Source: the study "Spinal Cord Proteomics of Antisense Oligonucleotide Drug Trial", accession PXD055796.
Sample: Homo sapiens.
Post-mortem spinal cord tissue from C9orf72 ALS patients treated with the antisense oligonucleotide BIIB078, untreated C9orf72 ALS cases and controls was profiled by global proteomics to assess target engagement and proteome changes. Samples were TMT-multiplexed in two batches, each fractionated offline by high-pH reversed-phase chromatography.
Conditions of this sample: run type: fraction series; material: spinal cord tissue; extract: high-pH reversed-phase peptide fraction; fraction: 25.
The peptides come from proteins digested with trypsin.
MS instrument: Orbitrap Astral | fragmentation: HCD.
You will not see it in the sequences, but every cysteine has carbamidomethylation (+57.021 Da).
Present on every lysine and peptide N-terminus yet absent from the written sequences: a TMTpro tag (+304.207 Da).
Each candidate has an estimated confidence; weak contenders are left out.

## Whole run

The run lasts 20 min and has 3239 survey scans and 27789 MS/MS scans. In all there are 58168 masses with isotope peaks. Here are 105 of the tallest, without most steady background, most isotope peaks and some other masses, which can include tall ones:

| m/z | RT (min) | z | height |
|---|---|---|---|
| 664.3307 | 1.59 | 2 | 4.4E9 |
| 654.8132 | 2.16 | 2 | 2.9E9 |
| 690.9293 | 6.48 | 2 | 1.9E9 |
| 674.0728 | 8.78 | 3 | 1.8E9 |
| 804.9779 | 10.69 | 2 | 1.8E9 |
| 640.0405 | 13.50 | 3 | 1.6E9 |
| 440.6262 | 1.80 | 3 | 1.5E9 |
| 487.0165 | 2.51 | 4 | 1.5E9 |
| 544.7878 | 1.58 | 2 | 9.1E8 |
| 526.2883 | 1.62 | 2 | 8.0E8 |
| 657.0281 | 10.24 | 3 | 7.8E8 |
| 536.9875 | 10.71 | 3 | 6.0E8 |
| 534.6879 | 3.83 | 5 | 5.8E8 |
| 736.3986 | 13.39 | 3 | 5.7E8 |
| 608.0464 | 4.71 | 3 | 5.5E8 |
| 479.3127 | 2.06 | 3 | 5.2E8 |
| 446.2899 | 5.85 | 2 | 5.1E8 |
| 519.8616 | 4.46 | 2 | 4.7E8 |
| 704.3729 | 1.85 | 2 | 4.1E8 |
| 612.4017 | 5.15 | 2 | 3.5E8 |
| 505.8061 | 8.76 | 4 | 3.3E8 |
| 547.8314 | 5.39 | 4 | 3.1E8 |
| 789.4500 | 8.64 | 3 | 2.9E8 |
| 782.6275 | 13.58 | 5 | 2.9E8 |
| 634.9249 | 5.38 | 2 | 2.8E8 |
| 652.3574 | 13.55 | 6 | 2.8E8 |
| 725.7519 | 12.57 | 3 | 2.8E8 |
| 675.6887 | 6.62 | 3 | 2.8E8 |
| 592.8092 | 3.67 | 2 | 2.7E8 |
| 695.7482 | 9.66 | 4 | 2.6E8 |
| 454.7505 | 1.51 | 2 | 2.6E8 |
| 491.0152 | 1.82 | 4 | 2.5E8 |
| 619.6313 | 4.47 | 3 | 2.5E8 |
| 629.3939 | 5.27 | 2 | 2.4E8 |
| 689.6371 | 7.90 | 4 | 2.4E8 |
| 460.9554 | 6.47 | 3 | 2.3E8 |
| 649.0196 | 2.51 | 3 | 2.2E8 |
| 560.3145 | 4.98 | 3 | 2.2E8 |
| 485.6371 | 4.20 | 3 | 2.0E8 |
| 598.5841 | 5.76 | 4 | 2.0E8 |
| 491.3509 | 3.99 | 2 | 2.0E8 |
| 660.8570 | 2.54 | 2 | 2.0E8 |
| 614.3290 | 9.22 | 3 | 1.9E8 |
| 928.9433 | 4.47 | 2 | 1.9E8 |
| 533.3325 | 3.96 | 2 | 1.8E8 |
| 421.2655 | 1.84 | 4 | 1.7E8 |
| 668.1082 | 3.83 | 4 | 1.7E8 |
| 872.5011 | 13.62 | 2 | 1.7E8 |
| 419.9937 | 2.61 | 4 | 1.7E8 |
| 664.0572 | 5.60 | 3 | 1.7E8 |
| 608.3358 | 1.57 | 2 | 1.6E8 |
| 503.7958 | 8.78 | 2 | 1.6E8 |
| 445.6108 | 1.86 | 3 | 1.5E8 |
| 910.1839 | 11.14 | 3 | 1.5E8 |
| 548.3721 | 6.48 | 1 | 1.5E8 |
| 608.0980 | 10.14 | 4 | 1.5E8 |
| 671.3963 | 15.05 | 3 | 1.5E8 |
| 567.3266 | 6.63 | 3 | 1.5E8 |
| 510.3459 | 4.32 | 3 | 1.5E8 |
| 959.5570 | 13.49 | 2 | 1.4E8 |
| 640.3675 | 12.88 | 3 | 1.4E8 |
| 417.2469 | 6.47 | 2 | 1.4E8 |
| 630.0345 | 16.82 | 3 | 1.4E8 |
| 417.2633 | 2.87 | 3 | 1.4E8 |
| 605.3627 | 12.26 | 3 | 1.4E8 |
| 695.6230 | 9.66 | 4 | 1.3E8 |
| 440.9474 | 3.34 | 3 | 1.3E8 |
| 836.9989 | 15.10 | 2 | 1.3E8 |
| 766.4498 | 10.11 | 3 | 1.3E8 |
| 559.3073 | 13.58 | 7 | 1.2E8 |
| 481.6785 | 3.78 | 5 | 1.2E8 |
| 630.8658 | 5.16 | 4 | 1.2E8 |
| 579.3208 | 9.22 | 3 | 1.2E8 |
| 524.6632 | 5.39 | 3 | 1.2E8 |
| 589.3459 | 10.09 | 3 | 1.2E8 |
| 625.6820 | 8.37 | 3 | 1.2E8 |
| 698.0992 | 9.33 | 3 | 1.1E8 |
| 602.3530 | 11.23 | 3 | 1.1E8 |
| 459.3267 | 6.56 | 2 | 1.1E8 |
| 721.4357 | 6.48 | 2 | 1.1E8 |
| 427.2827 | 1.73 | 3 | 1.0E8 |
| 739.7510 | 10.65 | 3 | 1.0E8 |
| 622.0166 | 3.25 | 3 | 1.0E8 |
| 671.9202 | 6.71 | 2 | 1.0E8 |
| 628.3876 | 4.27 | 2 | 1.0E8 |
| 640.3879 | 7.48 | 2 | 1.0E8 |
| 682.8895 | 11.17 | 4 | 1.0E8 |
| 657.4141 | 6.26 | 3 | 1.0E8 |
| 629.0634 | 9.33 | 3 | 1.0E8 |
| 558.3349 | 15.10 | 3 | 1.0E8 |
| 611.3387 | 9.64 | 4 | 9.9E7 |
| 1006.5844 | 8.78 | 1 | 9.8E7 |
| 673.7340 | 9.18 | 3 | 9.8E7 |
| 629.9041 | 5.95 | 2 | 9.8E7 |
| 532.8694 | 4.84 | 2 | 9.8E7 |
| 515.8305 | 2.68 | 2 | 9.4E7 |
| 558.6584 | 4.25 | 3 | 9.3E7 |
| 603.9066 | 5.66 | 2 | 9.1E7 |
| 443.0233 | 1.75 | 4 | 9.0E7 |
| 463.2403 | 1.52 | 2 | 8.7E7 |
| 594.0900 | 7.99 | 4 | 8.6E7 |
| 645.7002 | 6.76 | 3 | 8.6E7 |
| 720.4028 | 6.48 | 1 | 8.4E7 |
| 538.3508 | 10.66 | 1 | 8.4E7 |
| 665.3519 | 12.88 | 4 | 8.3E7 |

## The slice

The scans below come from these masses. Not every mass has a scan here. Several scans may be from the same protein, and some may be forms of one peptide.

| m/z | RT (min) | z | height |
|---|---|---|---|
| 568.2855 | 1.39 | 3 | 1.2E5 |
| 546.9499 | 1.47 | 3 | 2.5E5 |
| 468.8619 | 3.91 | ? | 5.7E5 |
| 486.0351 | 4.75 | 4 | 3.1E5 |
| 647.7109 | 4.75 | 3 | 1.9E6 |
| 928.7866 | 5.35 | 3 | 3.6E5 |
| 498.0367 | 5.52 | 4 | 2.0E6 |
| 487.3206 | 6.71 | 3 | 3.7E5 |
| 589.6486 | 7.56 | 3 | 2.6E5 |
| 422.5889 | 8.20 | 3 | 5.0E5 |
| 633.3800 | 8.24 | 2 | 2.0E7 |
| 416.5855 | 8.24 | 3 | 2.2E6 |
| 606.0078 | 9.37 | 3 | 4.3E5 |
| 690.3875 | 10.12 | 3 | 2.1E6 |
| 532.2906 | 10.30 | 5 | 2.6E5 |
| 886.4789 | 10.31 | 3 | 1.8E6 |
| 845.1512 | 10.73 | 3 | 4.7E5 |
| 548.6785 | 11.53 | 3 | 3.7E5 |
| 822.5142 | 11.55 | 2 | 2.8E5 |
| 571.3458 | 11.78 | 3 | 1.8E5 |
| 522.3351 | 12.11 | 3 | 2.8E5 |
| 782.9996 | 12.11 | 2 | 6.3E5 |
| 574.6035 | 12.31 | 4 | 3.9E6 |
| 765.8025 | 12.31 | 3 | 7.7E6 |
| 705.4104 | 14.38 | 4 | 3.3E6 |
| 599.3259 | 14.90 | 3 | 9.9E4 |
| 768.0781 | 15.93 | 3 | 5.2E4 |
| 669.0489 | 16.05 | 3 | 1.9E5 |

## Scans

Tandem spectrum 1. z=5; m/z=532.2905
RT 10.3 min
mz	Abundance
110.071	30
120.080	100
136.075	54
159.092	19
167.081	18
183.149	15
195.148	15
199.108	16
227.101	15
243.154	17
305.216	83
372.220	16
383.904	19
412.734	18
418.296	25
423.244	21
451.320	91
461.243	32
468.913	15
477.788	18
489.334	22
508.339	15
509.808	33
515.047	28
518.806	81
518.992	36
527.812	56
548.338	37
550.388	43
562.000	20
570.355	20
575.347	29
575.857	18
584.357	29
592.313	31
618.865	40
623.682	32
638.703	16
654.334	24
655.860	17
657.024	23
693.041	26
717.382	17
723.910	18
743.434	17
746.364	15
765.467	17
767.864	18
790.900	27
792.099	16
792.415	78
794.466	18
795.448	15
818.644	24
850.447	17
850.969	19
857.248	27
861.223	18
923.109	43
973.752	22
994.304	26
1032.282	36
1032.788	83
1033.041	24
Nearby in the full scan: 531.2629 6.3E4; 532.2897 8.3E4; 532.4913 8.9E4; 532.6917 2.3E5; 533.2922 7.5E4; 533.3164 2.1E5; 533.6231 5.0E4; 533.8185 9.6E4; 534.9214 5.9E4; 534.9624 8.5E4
Call: ITHSPLTICFPEYTGANK
Conf.: 0.90
Fragment ions: 120.080: immonium F, 451.320: y1, 305.216: intact tag, 518.806: b7-H2O^2, 527.812: b7^2, 136.075: immonium Y, 548.338: y2-NH3, 592.313: y8^2, 110.071: immonium H, 584.357: b8^2, 575.347: b8-H2O^2, 418.296: b1, 794.466: y5, 743.434: b4, 372.220: b4^2

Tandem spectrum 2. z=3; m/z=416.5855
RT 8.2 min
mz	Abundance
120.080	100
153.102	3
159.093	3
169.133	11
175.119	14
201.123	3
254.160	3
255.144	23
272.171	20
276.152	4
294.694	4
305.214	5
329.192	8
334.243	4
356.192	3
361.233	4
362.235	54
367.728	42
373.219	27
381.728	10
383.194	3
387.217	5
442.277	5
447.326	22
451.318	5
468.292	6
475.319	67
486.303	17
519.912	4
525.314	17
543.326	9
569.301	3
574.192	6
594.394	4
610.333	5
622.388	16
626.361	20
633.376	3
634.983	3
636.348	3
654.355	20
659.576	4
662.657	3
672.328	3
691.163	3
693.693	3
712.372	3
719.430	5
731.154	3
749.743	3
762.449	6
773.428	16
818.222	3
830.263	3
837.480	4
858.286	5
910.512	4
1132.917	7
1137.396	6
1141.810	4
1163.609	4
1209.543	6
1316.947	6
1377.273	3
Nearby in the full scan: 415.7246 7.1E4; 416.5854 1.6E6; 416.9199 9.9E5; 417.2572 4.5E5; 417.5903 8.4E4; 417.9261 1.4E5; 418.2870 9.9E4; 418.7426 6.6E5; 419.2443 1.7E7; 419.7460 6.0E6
Call: GLFT[Dehydrated]GLTPR
Conf.: 0.90
Fragment ions: 120.080: immonium F, 475.319: b2, 362.235: b1, 373.219: y3, 255.144: y2-NH3, 447.326: a2, 272.171: y2, 626.361: y6, 525.314: y5-H2O, 486.303: y4, 622.388: b3, 773.428: y7, 175.119: y1, 543.326: y5, 468.292: y4-H2O, 762.449: b5, 387.217: y7^2, 305.214: intact tag, 334.243: a1, 594.394: a3, 254.160: y2-H2O, 356.192: y3-NH3

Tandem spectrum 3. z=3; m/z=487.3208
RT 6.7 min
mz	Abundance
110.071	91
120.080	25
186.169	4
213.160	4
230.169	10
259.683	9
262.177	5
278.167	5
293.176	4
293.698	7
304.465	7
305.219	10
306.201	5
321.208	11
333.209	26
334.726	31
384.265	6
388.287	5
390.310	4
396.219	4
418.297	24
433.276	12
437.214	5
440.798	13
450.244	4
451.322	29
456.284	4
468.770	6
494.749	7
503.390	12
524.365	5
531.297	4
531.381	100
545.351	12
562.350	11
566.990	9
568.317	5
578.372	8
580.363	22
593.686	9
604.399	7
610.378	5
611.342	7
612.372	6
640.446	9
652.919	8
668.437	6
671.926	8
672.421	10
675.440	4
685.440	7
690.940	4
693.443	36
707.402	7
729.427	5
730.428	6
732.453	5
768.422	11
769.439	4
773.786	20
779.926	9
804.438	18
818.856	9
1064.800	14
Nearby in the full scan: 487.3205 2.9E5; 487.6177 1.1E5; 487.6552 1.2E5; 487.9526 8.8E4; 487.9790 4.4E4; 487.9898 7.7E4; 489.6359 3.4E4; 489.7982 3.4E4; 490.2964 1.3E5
Call: IIHVLEK
Conf.: 0.98
Fragment ions: 531.381: b2, 110.071: immonium H, 693.443: y3, 334.726: b3^2, 451.322: y1, 418.297: b1, 580.363: y2, 440.798: b5^2, 503.390: a2, 562.350: y2-H2O, 640.446: a3, 668.437: b3, 384.265: b4^2, 675.440: y3-H2O, 456.284: y5-H2O^2, 213.160: internal VL

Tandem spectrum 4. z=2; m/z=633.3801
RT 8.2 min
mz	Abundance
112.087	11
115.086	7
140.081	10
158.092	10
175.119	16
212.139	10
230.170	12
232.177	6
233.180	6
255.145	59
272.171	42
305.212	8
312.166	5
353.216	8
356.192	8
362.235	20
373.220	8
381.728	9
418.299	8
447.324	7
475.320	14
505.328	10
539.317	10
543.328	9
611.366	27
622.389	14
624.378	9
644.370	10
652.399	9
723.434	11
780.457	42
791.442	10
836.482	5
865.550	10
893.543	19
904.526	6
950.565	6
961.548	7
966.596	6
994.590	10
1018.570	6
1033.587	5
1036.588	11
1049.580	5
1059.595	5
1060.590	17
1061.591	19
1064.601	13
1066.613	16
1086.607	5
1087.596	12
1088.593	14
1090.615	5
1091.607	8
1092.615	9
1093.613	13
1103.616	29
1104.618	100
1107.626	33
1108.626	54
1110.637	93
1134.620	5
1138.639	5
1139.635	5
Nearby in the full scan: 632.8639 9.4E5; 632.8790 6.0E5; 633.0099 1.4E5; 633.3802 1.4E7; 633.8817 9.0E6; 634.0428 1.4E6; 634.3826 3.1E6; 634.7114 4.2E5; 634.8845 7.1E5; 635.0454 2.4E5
Compared with scan 2, the neutral mass is about 18.01 Da heavier. Shared peaks include scan 2's b1, b2, b3, y1, y2, y3 and y5. Shifted by that mass: scan 2's b5 to 780.457, y6 to 644.370, y7 to 791.442.
Call: GLFTGLTPR
Conf.: 0.99
Fragment ions: 255.145: y2-NH3, 780.457: b5, 272.171: y2, 362.235: b1, 893.543: b6, 175.119: y1, 475.320: b2, 622.389: b3, 112.087: immonium R-NH3, 723.434: b4, 994.590: b7, 865.550: a6, 791.442: y7, 644.370: y6, 158.092: y1-NH3, 543.328: y5, 624.378: parent-H2O^2, 305.212: intact tag, 373.220: y3, 356.192: y3-NH3, 447.324: a2, 904.526: y8, 966.596: a7

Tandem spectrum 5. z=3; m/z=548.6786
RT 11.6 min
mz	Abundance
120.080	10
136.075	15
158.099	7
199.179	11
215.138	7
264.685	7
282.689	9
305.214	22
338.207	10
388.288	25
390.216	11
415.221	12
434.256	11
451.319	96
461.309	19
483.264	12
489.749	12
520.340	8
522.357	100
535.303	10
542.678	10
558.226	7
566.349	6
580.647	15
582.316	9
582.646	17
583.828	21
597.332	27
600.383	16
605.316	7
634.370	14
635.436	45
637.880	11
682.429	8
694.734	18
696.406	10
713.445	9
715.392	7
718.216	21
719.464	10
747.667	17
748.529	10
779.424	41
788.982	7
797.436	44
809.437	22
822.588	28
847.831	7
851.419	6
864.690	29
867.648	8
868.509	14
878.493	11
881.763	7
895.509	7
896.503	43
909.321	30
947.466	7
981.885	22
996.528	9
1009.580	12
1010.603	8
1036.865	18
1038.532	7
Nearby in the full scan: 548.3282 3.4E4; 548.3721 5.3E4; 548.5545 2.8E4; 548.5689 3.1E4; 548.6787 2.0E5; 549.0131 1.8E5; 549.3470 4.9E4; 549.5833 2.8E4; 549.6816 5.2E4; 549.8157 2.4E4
Call: EYLSVIIAK
Conf.: 0.99
Fragment ions: 522.357: y2, 451.319: y1, 635.436: y3, 797.436: b4, 896.503: b5, 779.424: b4-H2O, 305.214: intact tag, 136.075: immonium Y, 868.509: a5, 1009.580: b6, 434.256: b1, 878.493: b5-H2O, 542.678: parent-H2O^3, 748.529: y4

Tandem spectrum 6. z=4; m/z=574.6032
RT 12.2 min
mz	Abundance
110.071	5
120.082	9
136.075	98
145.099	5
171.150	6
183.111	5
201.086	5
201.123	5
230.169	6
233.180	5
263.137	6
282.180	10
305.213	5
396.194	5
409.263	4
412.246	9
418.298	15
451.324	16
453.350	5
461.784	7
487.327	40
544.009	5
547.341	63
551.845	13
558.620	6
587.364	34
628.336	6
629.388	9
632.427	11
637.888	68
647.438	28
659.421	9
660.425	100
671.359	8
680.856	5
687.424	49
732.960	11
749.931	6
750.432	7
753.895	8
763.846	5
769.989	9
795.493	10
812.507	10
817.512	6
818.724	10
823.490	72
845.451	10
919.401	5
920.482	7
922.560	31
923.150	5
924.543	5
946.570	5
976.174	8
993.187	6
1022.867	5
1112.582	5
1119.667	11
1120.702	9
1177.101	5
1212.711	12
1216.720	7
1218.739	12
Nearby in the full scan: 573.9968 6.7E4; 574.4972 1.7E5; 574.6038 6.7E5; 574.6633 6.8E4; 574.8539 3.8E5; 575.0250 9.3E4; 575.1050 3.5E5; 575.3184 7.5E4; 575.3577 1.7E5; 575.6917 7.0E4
Call: LEIYVVTAEGLRPVK
Conf.: 0.99
Fragment ions: 660.425: b3, 136.075: immonium Y, 823.490: b4, 637.888: y9^2, 547.341: b2, 687.424: y10^2, 487.327: y6^2, 587.364: y8^2, 922.560: b5, 647.438: y3, 451.324: y1, 418.298: b1, 551.845: y7^2, 632.427: a3, 795.493: a4, 629.388: y9-NH3^2, 263.137: internal YV, 305.213: intact tag, 183.111: internal VT-H2O, 201.086: internal AE, 201.123: internal VT

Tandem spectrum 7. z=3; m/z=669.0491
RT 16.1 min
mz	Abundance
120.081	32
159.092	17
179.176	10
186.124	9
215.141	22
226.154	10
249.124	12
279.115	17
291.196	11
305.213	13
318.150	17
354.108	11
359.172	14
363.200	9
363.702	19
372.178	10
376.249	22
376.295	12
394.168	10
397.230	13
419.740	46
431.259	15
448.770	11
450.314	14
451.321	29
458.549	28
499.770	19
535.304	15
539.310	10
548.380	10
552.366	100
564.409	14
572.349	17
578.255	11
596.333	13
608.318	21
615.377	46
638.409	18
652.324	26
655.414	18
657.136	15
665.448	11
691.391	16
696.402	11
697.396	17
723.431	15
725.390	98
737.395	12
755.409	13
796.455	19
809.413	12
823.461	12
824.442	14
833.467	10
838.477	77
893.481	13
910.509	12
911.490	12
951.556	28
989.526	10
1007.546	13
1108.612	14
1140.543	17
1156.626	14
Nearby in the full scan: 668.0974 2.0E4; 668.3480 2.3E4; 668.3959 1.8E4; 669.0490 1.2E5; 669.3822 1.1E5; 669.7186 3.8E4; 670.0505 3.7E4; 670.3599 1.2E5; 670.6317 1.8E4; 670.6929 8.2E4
Call: AYWLLEEMLTK
Conf.: 0.99
Fragment ions: 552.366: y2, 725.390: b3, 838.477: b4, 451.321: y1, 951.556: b5, 376.249: b1, 159.092: immonium W, 697.396: a3, 305.213: intact tag, 665.448: y3, 539.310: b2

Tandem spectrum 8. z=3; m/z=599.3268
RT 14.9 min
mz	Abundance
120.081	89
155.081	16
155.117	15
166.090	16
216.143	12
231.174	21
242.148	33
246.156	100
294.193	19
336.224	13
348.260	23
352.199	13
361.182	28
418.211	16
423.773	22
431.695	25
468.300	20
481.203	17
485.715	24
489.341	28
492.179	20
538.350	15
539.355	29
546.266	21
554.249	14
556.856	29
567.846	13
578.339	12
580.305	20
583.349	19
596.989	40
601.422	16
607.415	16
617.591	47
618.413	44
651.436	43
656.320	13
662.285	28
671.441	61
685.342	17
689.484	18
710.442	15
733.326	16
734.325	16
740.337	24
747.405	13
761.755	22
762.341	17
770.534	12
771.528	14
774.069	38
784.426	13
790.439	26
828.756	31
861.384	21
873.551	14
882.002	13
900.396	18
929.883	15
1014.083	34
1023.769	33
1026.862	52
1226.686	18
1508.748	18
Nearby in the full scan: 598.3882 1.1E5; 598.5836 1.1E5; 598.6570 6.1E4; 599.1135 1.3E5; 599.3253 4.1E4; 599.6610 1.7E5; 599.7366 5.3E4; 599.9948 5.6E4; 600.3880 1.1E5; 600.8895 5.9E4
Call: ALLSVFQAWDDAR
Conf.: 0.99
Fragment ions: 246.156: y2, 120.081: immonium F, 671.441: b4-H2O, 662.285: y5, 361.182: y3, 348.260: a1, 861.384: y7, 733.326: y6

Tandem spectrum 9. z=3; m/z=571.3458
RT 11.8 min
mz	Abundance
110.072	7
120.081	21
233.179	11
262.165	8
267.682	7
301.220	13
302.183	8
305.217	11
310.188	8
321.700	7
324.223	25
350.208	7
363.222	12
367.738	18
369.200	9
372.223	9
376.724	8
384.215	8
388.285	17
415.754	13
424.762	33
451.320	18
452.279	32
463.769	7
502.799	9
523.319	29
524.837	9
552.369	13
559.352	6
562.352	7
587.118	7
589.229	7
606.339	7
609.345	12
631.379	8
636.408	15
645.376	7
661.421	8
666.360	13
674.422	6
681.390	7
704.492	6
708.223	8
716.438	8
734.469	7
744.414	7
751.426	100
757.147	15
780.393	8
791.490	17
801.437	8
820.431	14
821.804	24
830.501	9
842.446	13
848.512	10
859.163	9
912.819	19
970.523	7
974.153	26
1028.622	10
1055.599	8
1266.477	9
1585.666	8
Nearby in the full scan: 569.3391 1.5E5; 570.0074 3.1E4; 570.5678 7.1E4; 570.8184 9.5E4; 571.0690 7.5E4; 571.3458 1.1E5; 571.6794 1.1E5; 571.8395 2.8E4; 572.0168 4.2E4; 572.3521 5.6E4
Call: FAIDIGGS[Dehydrated]LTK
Conf.: 0.80
Not ruled out: FAIDIGGSLT[Dehydrated]K 0.05
Fragment ions, assuming the first: 751.426: b4, 424.762: y6^2, 452.279: b1, 523.319: b2, 324.223: y3-H2O^2, 120.081: immonium F, 451.320: y1, 367.738: y4^2, 791.490: y5, 636.408: b3, 552.369: y2, 415.754: y6-H2O^2, 848.512: y6, 830.501: y6-H2O, 734.469: y4, 267.682: y2-H2O^2

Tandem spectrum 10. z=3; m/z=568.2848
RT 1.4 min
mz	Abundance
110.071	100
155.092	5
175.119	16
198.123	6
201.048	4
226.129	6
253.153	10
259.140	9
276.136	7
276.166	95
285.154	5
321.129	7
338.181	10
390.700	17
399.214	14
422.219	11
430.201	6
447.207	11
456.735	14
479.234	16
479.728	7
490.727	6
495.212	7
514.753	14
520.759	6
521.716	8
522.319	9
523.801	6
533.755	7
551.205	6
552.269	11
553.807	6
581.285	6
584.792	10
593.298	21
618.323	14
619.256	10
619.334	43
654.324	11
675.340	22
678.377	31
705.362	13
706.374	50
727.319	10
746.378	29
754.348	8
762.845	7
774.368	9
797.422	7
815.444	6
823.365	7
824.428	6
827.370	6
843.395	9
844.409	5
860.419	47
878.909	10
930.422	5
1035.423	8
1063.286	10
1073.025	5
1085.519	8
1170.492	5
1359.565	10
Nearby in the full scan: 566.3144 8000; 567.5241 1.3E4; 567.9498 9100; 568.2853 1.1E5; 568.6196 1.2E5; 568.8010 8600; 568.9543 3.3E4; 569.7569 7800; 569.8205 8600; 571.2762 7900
Call: AENSHNAGQVDTR
Conf.: 0.99
Fragment ions: 110.071: immonium H, 276.166: y2, 706.374: b4, 860.419: y8, 619.334: b3, 678.377: a4, 746.378: y7, 675.340: y6, 175.119: y1, 479.234: b6^2, 618.323: y5, 514.753: b7^2, 422.219: b5^2, 338.181: y6^2, 843.395: y8-NH3, 259.140: y2-NH3, 1085.519: b8, 533.755: y10-H2O^2, 490.727: y9-NH3^2, 285.154: internal GQV

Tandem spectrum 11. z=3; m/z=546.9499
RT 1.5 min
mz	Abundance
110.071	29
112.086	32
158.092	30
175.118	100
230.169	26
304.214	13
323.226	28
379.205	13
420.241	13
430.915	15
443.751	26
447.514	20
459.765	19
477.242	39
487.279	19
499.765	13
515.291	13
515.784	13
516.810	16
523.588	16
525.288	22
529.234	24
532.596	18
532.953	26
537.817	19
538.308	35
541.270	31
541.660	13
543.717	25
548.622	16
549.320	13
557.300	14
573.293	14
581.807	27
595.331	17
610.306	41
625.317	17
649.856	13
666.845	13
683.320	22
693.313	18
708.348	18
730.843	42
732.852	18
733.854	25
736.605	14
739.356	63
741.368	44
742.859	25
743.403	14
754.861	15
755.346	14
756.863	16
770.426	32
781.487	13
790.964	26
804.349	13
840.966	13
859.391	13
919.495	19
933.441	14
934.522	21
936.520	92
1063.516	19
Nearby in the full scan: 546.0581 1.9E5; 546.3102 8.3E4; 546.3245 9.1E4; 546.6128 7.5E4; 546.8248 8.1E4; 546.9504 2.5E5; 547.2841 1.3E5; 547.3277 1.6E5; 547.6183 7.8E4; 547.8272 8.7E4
Call: DRLEQSESTNR
Conf.: 0.98
Fragment ions: 175.118: y1, 610.306: y10^2, 477.242: y4, 112.086: immonium R-NH3, 541.270: parent-NH3^3, 158.092: y1-NH3, 581.807: b7^2, 1063.516: y9, 693.313: y6, 732.852: b10^2, 625.317: b8^2, 573.293: b7-NH3^2, 420.241: b1, 666.845: b9-H2O^2, 804.349: y7-NH3

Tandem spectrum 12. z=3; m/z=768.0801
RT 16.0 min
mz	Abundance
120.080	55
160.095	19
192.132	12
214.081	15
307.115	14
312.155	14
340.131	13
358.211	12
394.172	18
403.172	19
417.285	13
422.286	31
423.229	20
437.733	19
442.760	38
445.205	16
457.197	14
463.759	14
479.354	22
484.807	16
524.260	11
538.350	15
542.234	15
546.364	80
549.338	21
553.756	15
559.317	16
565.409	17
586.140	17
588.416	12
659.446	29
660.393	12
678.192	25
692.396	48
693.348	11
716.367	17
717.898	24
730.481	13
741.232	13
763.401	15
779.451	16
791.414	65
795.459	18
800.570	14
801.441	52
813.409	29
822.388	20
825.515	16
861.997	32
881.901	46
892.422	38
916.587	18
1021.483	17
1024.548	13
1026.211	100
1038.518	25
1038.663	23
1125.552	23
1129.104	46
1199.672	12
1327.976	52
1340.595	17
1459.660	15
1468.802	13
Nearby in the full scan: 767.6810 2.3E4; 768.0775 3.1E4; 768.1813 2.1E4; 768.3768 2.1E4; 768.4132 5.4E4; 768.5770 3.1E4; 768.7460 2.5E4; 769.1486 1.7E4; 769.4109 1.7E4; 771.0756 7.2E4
Call: AGLLALEFYTPEAFNWR
Conf.: 0.90
Fragment ions: 546.364: b3, 120.080: immonium F, 659.446: b4, 822.388: y6, 1459.660: y11, 730.481: b5, 693.348: y5

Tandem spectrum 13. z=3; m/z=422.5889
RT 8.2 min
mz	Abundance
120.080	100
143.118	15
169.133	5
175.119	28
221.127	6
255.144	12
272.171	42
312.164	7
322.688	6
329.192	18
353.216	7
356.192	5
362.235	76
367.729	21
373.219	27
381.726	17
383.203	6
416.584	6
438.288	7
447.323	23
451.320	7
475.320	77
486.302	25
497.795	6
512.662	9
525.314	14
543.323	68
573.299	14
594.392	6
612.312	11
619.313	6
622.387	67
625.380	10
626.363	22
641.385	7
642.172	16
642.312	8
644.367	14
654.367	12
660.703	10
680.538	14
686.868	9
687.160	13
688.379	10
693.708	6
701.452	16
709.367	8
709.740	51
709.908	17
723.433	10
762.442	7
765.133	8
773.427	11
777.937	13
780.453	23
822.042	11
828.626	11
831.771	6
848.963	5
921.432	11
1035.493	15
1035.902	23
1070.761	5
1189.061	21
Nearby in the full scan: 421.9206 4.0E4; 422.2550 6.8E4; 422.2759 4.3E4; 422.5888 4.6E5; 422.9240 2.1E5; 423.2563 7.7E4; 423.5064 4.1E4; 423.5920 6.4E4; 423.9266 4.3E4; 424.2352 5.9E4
Same neutral mass as scan 4, in a different charge state and at about the same time. Shared peaks include scan 4's b3, b4, b5, y1, y2, y3, y5 and y6.
Call: GLFTGLTPR
Conf.: 0.99
Fragment ions: 120.080: immonium F, 475.320: b2, 362.235: b1, 543.323: y5, 622.387: b3, 272.171: y2, 175.119: y1, 373.219: y3, 486.302: y4, 447.323: a2, 780.453: b5, 626.363: y6-H2O, 644.367: y6, 525.314: y5-H2O, 255.144: y2-NH3, 773.427: y7-H2O, 723.433: b4, 762.442: b5-H2O, 594.392: a3, 416.584: parent-H2O^3, 322.688: y6^2, 356.192: y3-NH3

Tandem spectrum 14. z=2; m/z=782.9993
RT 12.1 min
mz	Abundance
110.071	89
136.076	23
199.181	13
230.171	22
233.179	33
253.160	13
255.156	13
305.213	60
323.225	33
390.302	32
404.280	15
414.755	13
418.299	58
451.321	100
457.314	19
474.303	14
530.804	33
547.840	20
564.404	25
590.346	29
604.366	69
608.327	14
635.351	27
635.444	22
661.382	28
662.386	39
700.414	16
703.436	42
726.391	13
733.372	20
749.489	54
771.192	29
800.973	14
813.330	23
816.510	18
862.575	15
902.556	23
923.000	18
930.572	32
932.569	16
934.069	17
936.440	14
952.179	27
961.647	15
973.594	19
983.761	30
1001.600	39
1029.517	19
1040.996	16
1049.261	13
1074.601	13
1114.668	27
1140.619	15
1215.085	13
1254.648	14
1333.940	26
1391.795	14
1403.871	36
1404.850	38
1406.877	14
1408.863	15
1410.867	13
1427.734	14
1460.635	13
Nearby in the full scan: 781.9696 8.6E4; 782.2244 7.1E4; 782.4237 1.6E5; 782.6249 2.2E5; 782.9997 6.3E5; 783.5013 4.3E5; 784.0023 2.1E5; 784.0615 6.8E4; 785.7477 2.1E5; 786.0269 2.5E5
Call: IPSTLANLK
Conf.: 0.90
Fragment ions: 451.321: y1, 305.213: intact tag, 418.299: b1, 749.489: y4, 703.436: b4, 1001.600: b7, 390.302: a1, 1114.668: b8, 564.404: y2, 816.510: b5, 862.575: y5

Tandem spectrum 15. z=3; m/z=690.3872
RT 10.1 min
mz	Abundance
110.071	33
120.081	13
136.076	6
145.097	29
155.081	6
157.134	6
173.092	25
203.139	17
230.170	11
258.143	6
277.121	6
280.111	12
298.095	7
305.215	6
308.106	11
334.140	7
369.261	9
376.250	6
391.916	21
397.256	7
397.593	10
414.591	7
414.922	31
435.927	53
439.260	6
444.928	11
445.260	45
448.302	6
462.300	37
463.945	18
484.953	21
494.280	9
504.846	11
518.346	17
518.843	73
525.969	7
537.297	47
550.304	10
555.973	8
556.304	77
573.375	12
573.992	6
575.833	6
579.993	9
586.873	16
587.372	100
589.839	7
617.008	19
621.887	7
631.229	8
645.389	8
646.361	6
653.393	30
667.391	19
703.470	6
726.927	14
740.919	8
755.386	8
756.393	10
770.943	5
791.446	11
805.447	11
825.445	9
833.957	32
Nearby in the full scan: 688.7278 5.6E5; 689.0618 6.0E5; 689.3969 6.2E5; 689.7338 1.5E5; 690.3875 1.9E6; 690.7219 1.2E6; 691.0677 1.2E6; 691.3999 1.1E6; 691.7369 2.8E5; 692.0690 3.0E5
Call: KWIHCFEGVTAI
Conf.: 0.99
Fragment ions: 587.372: b4^2, 518.843: b3^2, 462.300: b2^2, 110.071: immonium H, 833.957: b8^2, 667.391: b5^2, 203.139: y2, 120.081: immonium F, 805.447: b7^2, 825.445: b8-NH3^2, 369.261: b1^2, 740.919: b6^2, 334.140: internal FEG, 258.143: internal GVT, 305.215: intact tag

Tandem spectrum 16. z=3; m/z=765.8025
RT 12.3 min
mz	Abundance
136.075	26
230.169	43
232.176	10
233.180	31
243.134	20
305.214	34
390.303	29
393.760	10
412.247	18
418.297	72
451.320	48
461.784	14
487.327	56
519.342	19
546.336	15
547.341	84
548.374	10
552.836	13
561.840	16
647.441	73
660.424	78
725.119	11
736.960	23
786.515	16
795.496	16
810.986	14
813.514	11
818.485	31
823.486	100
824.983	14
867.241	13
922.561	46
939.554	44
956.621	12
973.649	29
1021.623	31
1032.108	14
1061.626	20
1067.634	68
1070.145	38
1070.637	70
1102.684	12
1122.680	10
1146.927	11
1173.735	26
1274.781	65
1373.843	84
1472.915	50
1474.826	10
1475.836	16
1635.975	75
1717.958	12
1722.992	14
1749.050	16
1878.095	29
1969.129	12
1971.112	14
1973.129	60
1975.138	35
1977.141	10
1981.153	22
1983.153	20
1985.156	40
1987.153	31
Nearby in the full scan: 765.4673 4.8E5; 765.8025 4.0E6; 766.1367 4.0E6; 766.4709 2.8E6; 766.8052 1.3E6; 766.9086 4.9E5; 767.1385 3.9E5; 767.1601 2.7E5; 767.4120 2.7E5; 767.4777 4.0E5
The same neutral mass as scan 6, in a different charge state and at about the same time. Recurring here: scan 6's b1, b2, b3, b4, b5, y1, y3 and y6^2.
Call: LEIYVVTAEGLRPVK
Conf.: 0.99
Fragment ions: 823.486: b4, 1373.843: y10, 547.341: b2, 660.424: b3, 1635.975: y12, 647.441: y3, 418.297: b1, 1274.781: y9, 487.327: y6^2, 1472.915: y11, 451.320: y1, 922.561: b5, 939.554: y14^2, 305.214: intact tag, 818.485: y12^2, 1021.623: b6, 390.303: a1, 973.649: y6, 1878.095: y14, 1173.735: y8, 136.075: immonium Y, 736.960: y11^2, 243.134: internal EI, 519.342: a2, 795.496: a4, 786.515: y4-NH3, 1749.050: y13, 824.983: b12^2, 1102.684: y7, 956.621: y6-NH3, 1122.680: b7, 393.760: y4-NH3^2

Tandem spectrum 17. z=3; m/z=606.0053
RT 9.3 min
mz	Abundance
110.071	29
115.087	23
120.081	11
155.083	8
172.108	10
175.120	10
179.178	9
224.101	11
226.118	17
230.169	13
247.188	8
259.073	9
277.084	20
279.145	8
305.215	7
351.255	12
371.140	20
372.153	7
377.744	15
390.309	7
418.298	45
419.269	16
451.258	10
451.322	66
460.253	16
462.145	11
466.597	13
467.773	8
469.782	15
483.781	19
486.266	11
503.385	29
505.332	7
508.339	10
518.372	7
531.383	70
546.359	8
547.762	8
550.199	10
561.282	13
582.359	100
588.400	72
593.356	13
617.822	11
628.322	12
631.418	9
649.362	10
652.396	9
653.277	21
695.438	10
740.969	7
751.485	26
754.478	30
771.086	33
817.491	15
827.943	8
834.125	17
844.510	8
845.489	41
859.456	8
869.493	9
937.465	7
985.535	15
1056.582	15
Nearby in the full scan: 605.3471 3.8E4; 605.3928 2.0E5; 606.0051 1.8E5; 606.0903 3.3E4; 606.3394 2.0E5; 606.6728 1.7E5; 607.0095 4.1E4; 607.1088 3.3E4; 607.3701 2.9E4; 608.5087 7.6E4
Call: LLGPCM[Oxidation]EIMK
Conf.: 0.99
Fragment ions: 582.359: y2, 588.400: b3, 531.383: b2, 451.322: y1, 418.298: b1, 845.489: b5, 503.385: a2, 817.491: a5, 462.145: internal GPCM[Oxidation], 486.266: y5^2, 550.199: internal CM[Oxidation]EI, 695.438: y3, 305.215: intact tag, 390.309: a1

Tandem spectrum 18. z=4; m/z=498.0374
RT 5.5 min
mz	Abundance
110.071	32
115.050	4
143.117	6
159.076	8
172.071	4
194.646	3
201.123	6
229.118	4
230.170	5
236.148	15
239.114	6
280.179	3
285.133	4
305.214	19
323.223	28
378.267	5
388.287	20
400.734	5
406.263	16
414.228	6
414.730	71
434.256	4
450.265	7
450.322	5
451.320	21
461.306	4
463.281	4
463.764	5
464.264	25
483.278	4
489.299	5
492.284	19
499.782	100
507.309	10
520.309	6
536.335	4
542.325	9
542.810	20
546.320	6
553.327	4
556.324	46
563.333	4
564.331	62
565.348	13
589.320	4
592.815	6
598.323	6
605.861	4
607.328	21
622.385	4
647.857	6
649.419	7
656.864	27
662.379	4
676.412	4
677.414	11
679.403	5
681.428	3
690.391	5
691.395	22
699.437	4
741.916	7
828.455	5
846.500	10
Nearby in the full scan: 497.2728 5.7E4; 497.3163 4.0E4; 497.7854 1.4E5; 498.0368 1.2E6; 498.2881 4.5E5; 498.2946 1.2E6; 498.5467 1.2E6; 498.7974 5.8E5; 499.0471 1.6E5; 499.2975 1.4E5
Call: TTGIVETHFTFK
Conf.: 0.99
Fragment ions: 564.331: b3, 110.071: immonium H, 656.864: y8^2, 607.328: y7^2, 451.320: y1, 542.810: y6^2, 492.284: y5^2, 305.214: intact tag, 406.263: b1, 677.414: b4, 846.500: y4, 507.309: b2, 649.419: a4, 741.916: y10^2, 647.857: y8-H2O^2, 546.320: b3-H2O, 598.323: y7-H2O^2, 489.299: b2-H2O, 378.267: a1, 536.335: a3, 699.437: y3, 483.278: y5-H2O^2, 681.428: y3-H2O

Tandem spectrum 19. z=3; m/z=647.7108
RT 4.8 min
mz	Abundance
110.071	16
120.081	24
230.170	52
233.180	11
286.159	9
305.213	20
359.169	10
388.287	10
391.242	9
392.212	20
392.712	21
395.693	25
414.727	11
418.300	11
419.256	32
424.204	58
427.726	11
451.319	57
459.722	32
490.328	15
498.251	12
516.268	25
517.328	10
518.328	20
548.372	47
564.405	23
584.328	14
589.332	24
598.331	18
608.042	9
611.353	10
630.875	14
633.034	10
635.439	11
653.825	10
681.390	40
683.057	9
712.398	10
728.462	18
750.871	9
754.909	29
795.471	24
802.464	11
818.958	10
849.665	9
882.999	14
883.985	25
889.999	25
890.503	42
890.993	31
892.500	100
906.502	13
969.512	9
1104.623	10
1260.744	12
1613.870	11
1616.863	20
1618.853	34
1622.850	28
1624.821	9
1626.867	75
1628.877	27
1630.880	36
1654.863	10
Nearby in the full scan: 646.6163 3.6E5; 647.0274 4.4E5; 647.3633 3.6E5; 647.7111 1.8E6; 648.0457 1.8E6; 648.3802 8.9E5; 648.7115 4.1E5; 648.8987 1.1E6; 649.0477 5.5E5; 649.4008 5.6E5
Call: NVYPNFRPTPK
Conf.: 0.99
Fragment ions: 892.500: b5, 451.319: y1, 548.372: y2, 681.390: b3, 419.256: b1, 589.332: b7-H2O^2, 120.081: immonium F, 518.328: b2, 305.213: intact tag, 598.331: b7^2, 728.462: y4-H2O, 490.328: a2, 630.875: y8^2, 1260.744: y8, 712.398: y9^2, 359.169: internal PNF

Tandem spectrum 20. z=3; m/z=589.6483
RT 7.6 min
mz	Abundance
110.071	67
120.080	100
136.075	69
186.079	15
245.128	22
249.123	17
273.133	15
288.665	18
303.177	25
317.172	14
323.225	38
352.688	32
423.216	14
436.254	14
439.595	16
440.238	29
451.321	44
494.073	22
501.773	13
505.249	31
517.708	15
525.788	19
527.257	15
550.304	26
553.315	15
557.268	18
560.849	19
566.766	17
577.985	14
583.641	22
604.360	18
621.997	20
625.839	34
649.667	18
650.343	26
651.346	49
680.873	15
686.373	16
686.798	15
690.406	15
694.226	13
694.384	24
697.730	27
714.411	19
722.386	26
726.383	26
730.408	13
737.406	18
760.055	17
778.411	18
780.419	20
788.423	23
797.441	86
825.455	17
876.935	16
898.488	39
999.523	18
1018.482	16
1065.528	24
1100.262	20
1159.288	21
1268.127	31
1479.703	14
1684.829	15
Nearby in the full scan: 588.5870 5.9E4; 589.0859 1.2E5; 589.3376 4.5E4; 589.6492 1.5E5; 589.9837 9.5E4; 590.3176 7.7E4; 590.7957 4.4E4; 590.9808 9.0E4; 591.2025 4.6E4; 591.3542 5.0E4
Call: MNTAFTPFLHQR
Conf.: 0.99
Fragment ions: 120.080: immonium F, 797.441: y6, 110.071: immonium H, 651.346: b3, 898.488: y7, 440.238: y3, 550.304: b2, 722.386: b4, 303.177: y2, 694.384: a4, 583.641: parent-H2O^3, 780.419: y6-NH3, 553.315: y4, 423.216: y3-NH3, 436.254: b1

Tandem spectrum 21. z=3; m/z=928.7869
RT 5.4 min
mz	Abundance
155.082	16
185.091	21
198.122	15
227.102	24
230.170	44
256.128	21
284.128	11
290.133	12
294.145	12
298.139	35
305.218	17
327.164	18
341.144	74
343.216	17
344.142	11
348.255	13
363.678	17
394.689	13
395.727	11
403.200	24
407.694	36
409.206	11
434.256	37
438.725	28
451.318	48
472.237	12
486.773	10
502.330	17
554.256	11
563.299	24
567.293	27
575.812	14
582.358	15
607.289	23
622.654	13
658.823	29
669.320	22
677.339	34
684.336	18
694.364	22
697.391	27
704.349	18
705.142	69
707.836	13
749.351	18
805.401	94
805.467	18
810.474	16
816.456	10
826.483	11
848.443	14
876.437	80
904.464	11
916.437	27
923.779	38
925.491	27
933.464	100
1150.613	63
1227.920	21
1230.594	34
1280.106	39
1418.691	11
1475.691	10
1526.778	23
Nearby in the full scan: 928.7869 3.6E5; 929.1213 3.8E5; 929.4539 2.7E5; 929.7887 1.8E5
Call: EENQAGPEATTSDPQDLDMK
Conf.: 0.99
Fragment ions: 933.464: b6, 805.401: b4, 876.437: b5, 341.144: internal DPQ, 1150.613: y7, 451.318: y1, 434.256: b1, 298.139: internal PEA, 1230.594: b9, 677.339: b3, 916.437: b6-NH3, 925.491: y5, 567.293: y7-NH3^2, 697.391: y3, 227.102: internal PE, 563.299: b2, 810.474: y4, 155.082: internal GP, 582.358: y2, 575.812: y7^2, 848.443: a5, 290.133: internal TTS, 344.142: internal DLD

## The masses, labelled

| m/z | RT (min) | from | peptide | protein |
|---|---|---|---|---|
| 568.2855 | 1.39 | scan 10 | AENSHNAGQVDTR | ANKHD1 |
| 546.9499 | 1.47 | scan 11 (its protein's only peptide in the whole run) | DRLEQSESTNR | ODF2 (rests on one peptide) |
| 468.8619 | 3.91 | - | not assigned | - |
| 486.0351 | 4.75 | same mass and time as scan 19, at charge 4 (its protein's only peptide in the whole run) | NVYPNFRPTPK | NDUFB4 (rests on one peptide) |
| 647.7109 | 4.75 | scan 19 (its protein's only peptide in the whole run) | NVYPNFRPTPK | NDUFB4 (rests on one peptide) |
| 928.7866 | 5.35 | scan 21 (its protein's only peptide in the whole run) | EENQAGPEATTSDPQDLDMK | PALM (rests on one peptide) |
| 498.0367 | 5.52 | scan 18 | TTGIVETHFTFK | GNAI2 (or a close relative) |
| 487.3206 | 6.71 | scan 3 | IIHVLEK | BAG4 |
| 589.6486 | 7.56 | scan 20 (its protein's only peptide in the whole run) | MNTAFTPFLHQR | FLCN (rests on one peptide) |
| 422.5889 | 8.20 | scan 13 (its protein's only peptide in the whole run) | GLFTGLTPR | MTCH2 (rests on one peptide) |
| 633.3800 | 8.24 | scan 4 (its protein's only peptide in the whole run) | GLFTGLTPR | MTCH2 (rests on one peptide) |
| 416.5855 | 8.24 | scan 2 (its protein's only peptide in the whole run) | GLFT[Dehydrated]GLTPR | MTCH2 (rests on one peptide) |
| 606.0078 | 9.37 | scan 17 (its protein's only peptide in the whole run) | LLGPCM[Oxidation]EIMK | PRKAR2B (rests on one peptide) |
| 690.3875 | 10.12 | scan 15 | KWIHCFEGVTAI | GNAI2 (or a close relative) |
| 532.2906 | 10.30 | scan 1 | ITHSPLTICFPEYTGANK | GNAI2 |
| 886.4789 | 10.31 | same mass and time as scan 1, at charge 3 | ITHSPLTICFPEYTGANK | GNAI2 |
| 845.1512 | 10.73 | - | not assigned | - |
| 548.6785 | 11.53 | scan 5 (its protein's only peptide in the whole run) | EYLSVIIAK | CNTNAP4 (rests on one peptide) |
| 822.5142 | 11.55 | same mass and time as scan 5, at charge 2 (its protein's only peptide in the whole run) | EYLSVIIAK | CNTNAP4 (rests on one peptide) |
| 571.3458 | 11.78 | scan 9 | FAIDIGGS[Dehydrated]LTK (site uncertain) | PANK4 |
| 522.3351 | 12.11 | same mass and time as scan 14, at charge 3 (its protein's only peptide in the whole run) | IPSTLANLK | THAP9 (rests on one peptide) |
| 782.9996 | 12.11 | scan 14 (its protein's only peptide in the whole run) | IPSTLANLK | THAP9 (rests on one peptide) |
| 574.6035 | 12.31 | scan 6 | LEIYVVTAEGLRPVK | DDB1 |
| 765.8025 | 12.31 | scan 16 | LEIYVVTAEGLRPVK | DDB1 |
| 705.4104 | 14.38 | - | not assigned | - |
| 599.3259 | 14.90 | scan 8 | ALLSVFQAWDDAR | DHX9 |
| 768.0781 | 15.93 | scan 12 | AGLLALEFYTPEAFNWR | DPP3 |
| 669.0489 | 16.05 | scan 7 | AYWLLEEMLTK | BAG4 |

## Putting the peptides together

- Scans 1, 15 and 18: 3 peptides of Guanine nucleotide-binding protein G(i) subunit alpha-2 (GNAI2, P04899). These scans cover residues 182-193, 211-222 and 279-296 of its 355 residues. 2 of the peptides could also come from a close relative.
- Scans 3 and 7: 2 peptides of BAG family molecular chaperone regulator 4 (BAG4, O95429). These scans cover residues 383-389 and 408-418 of its 457 residues.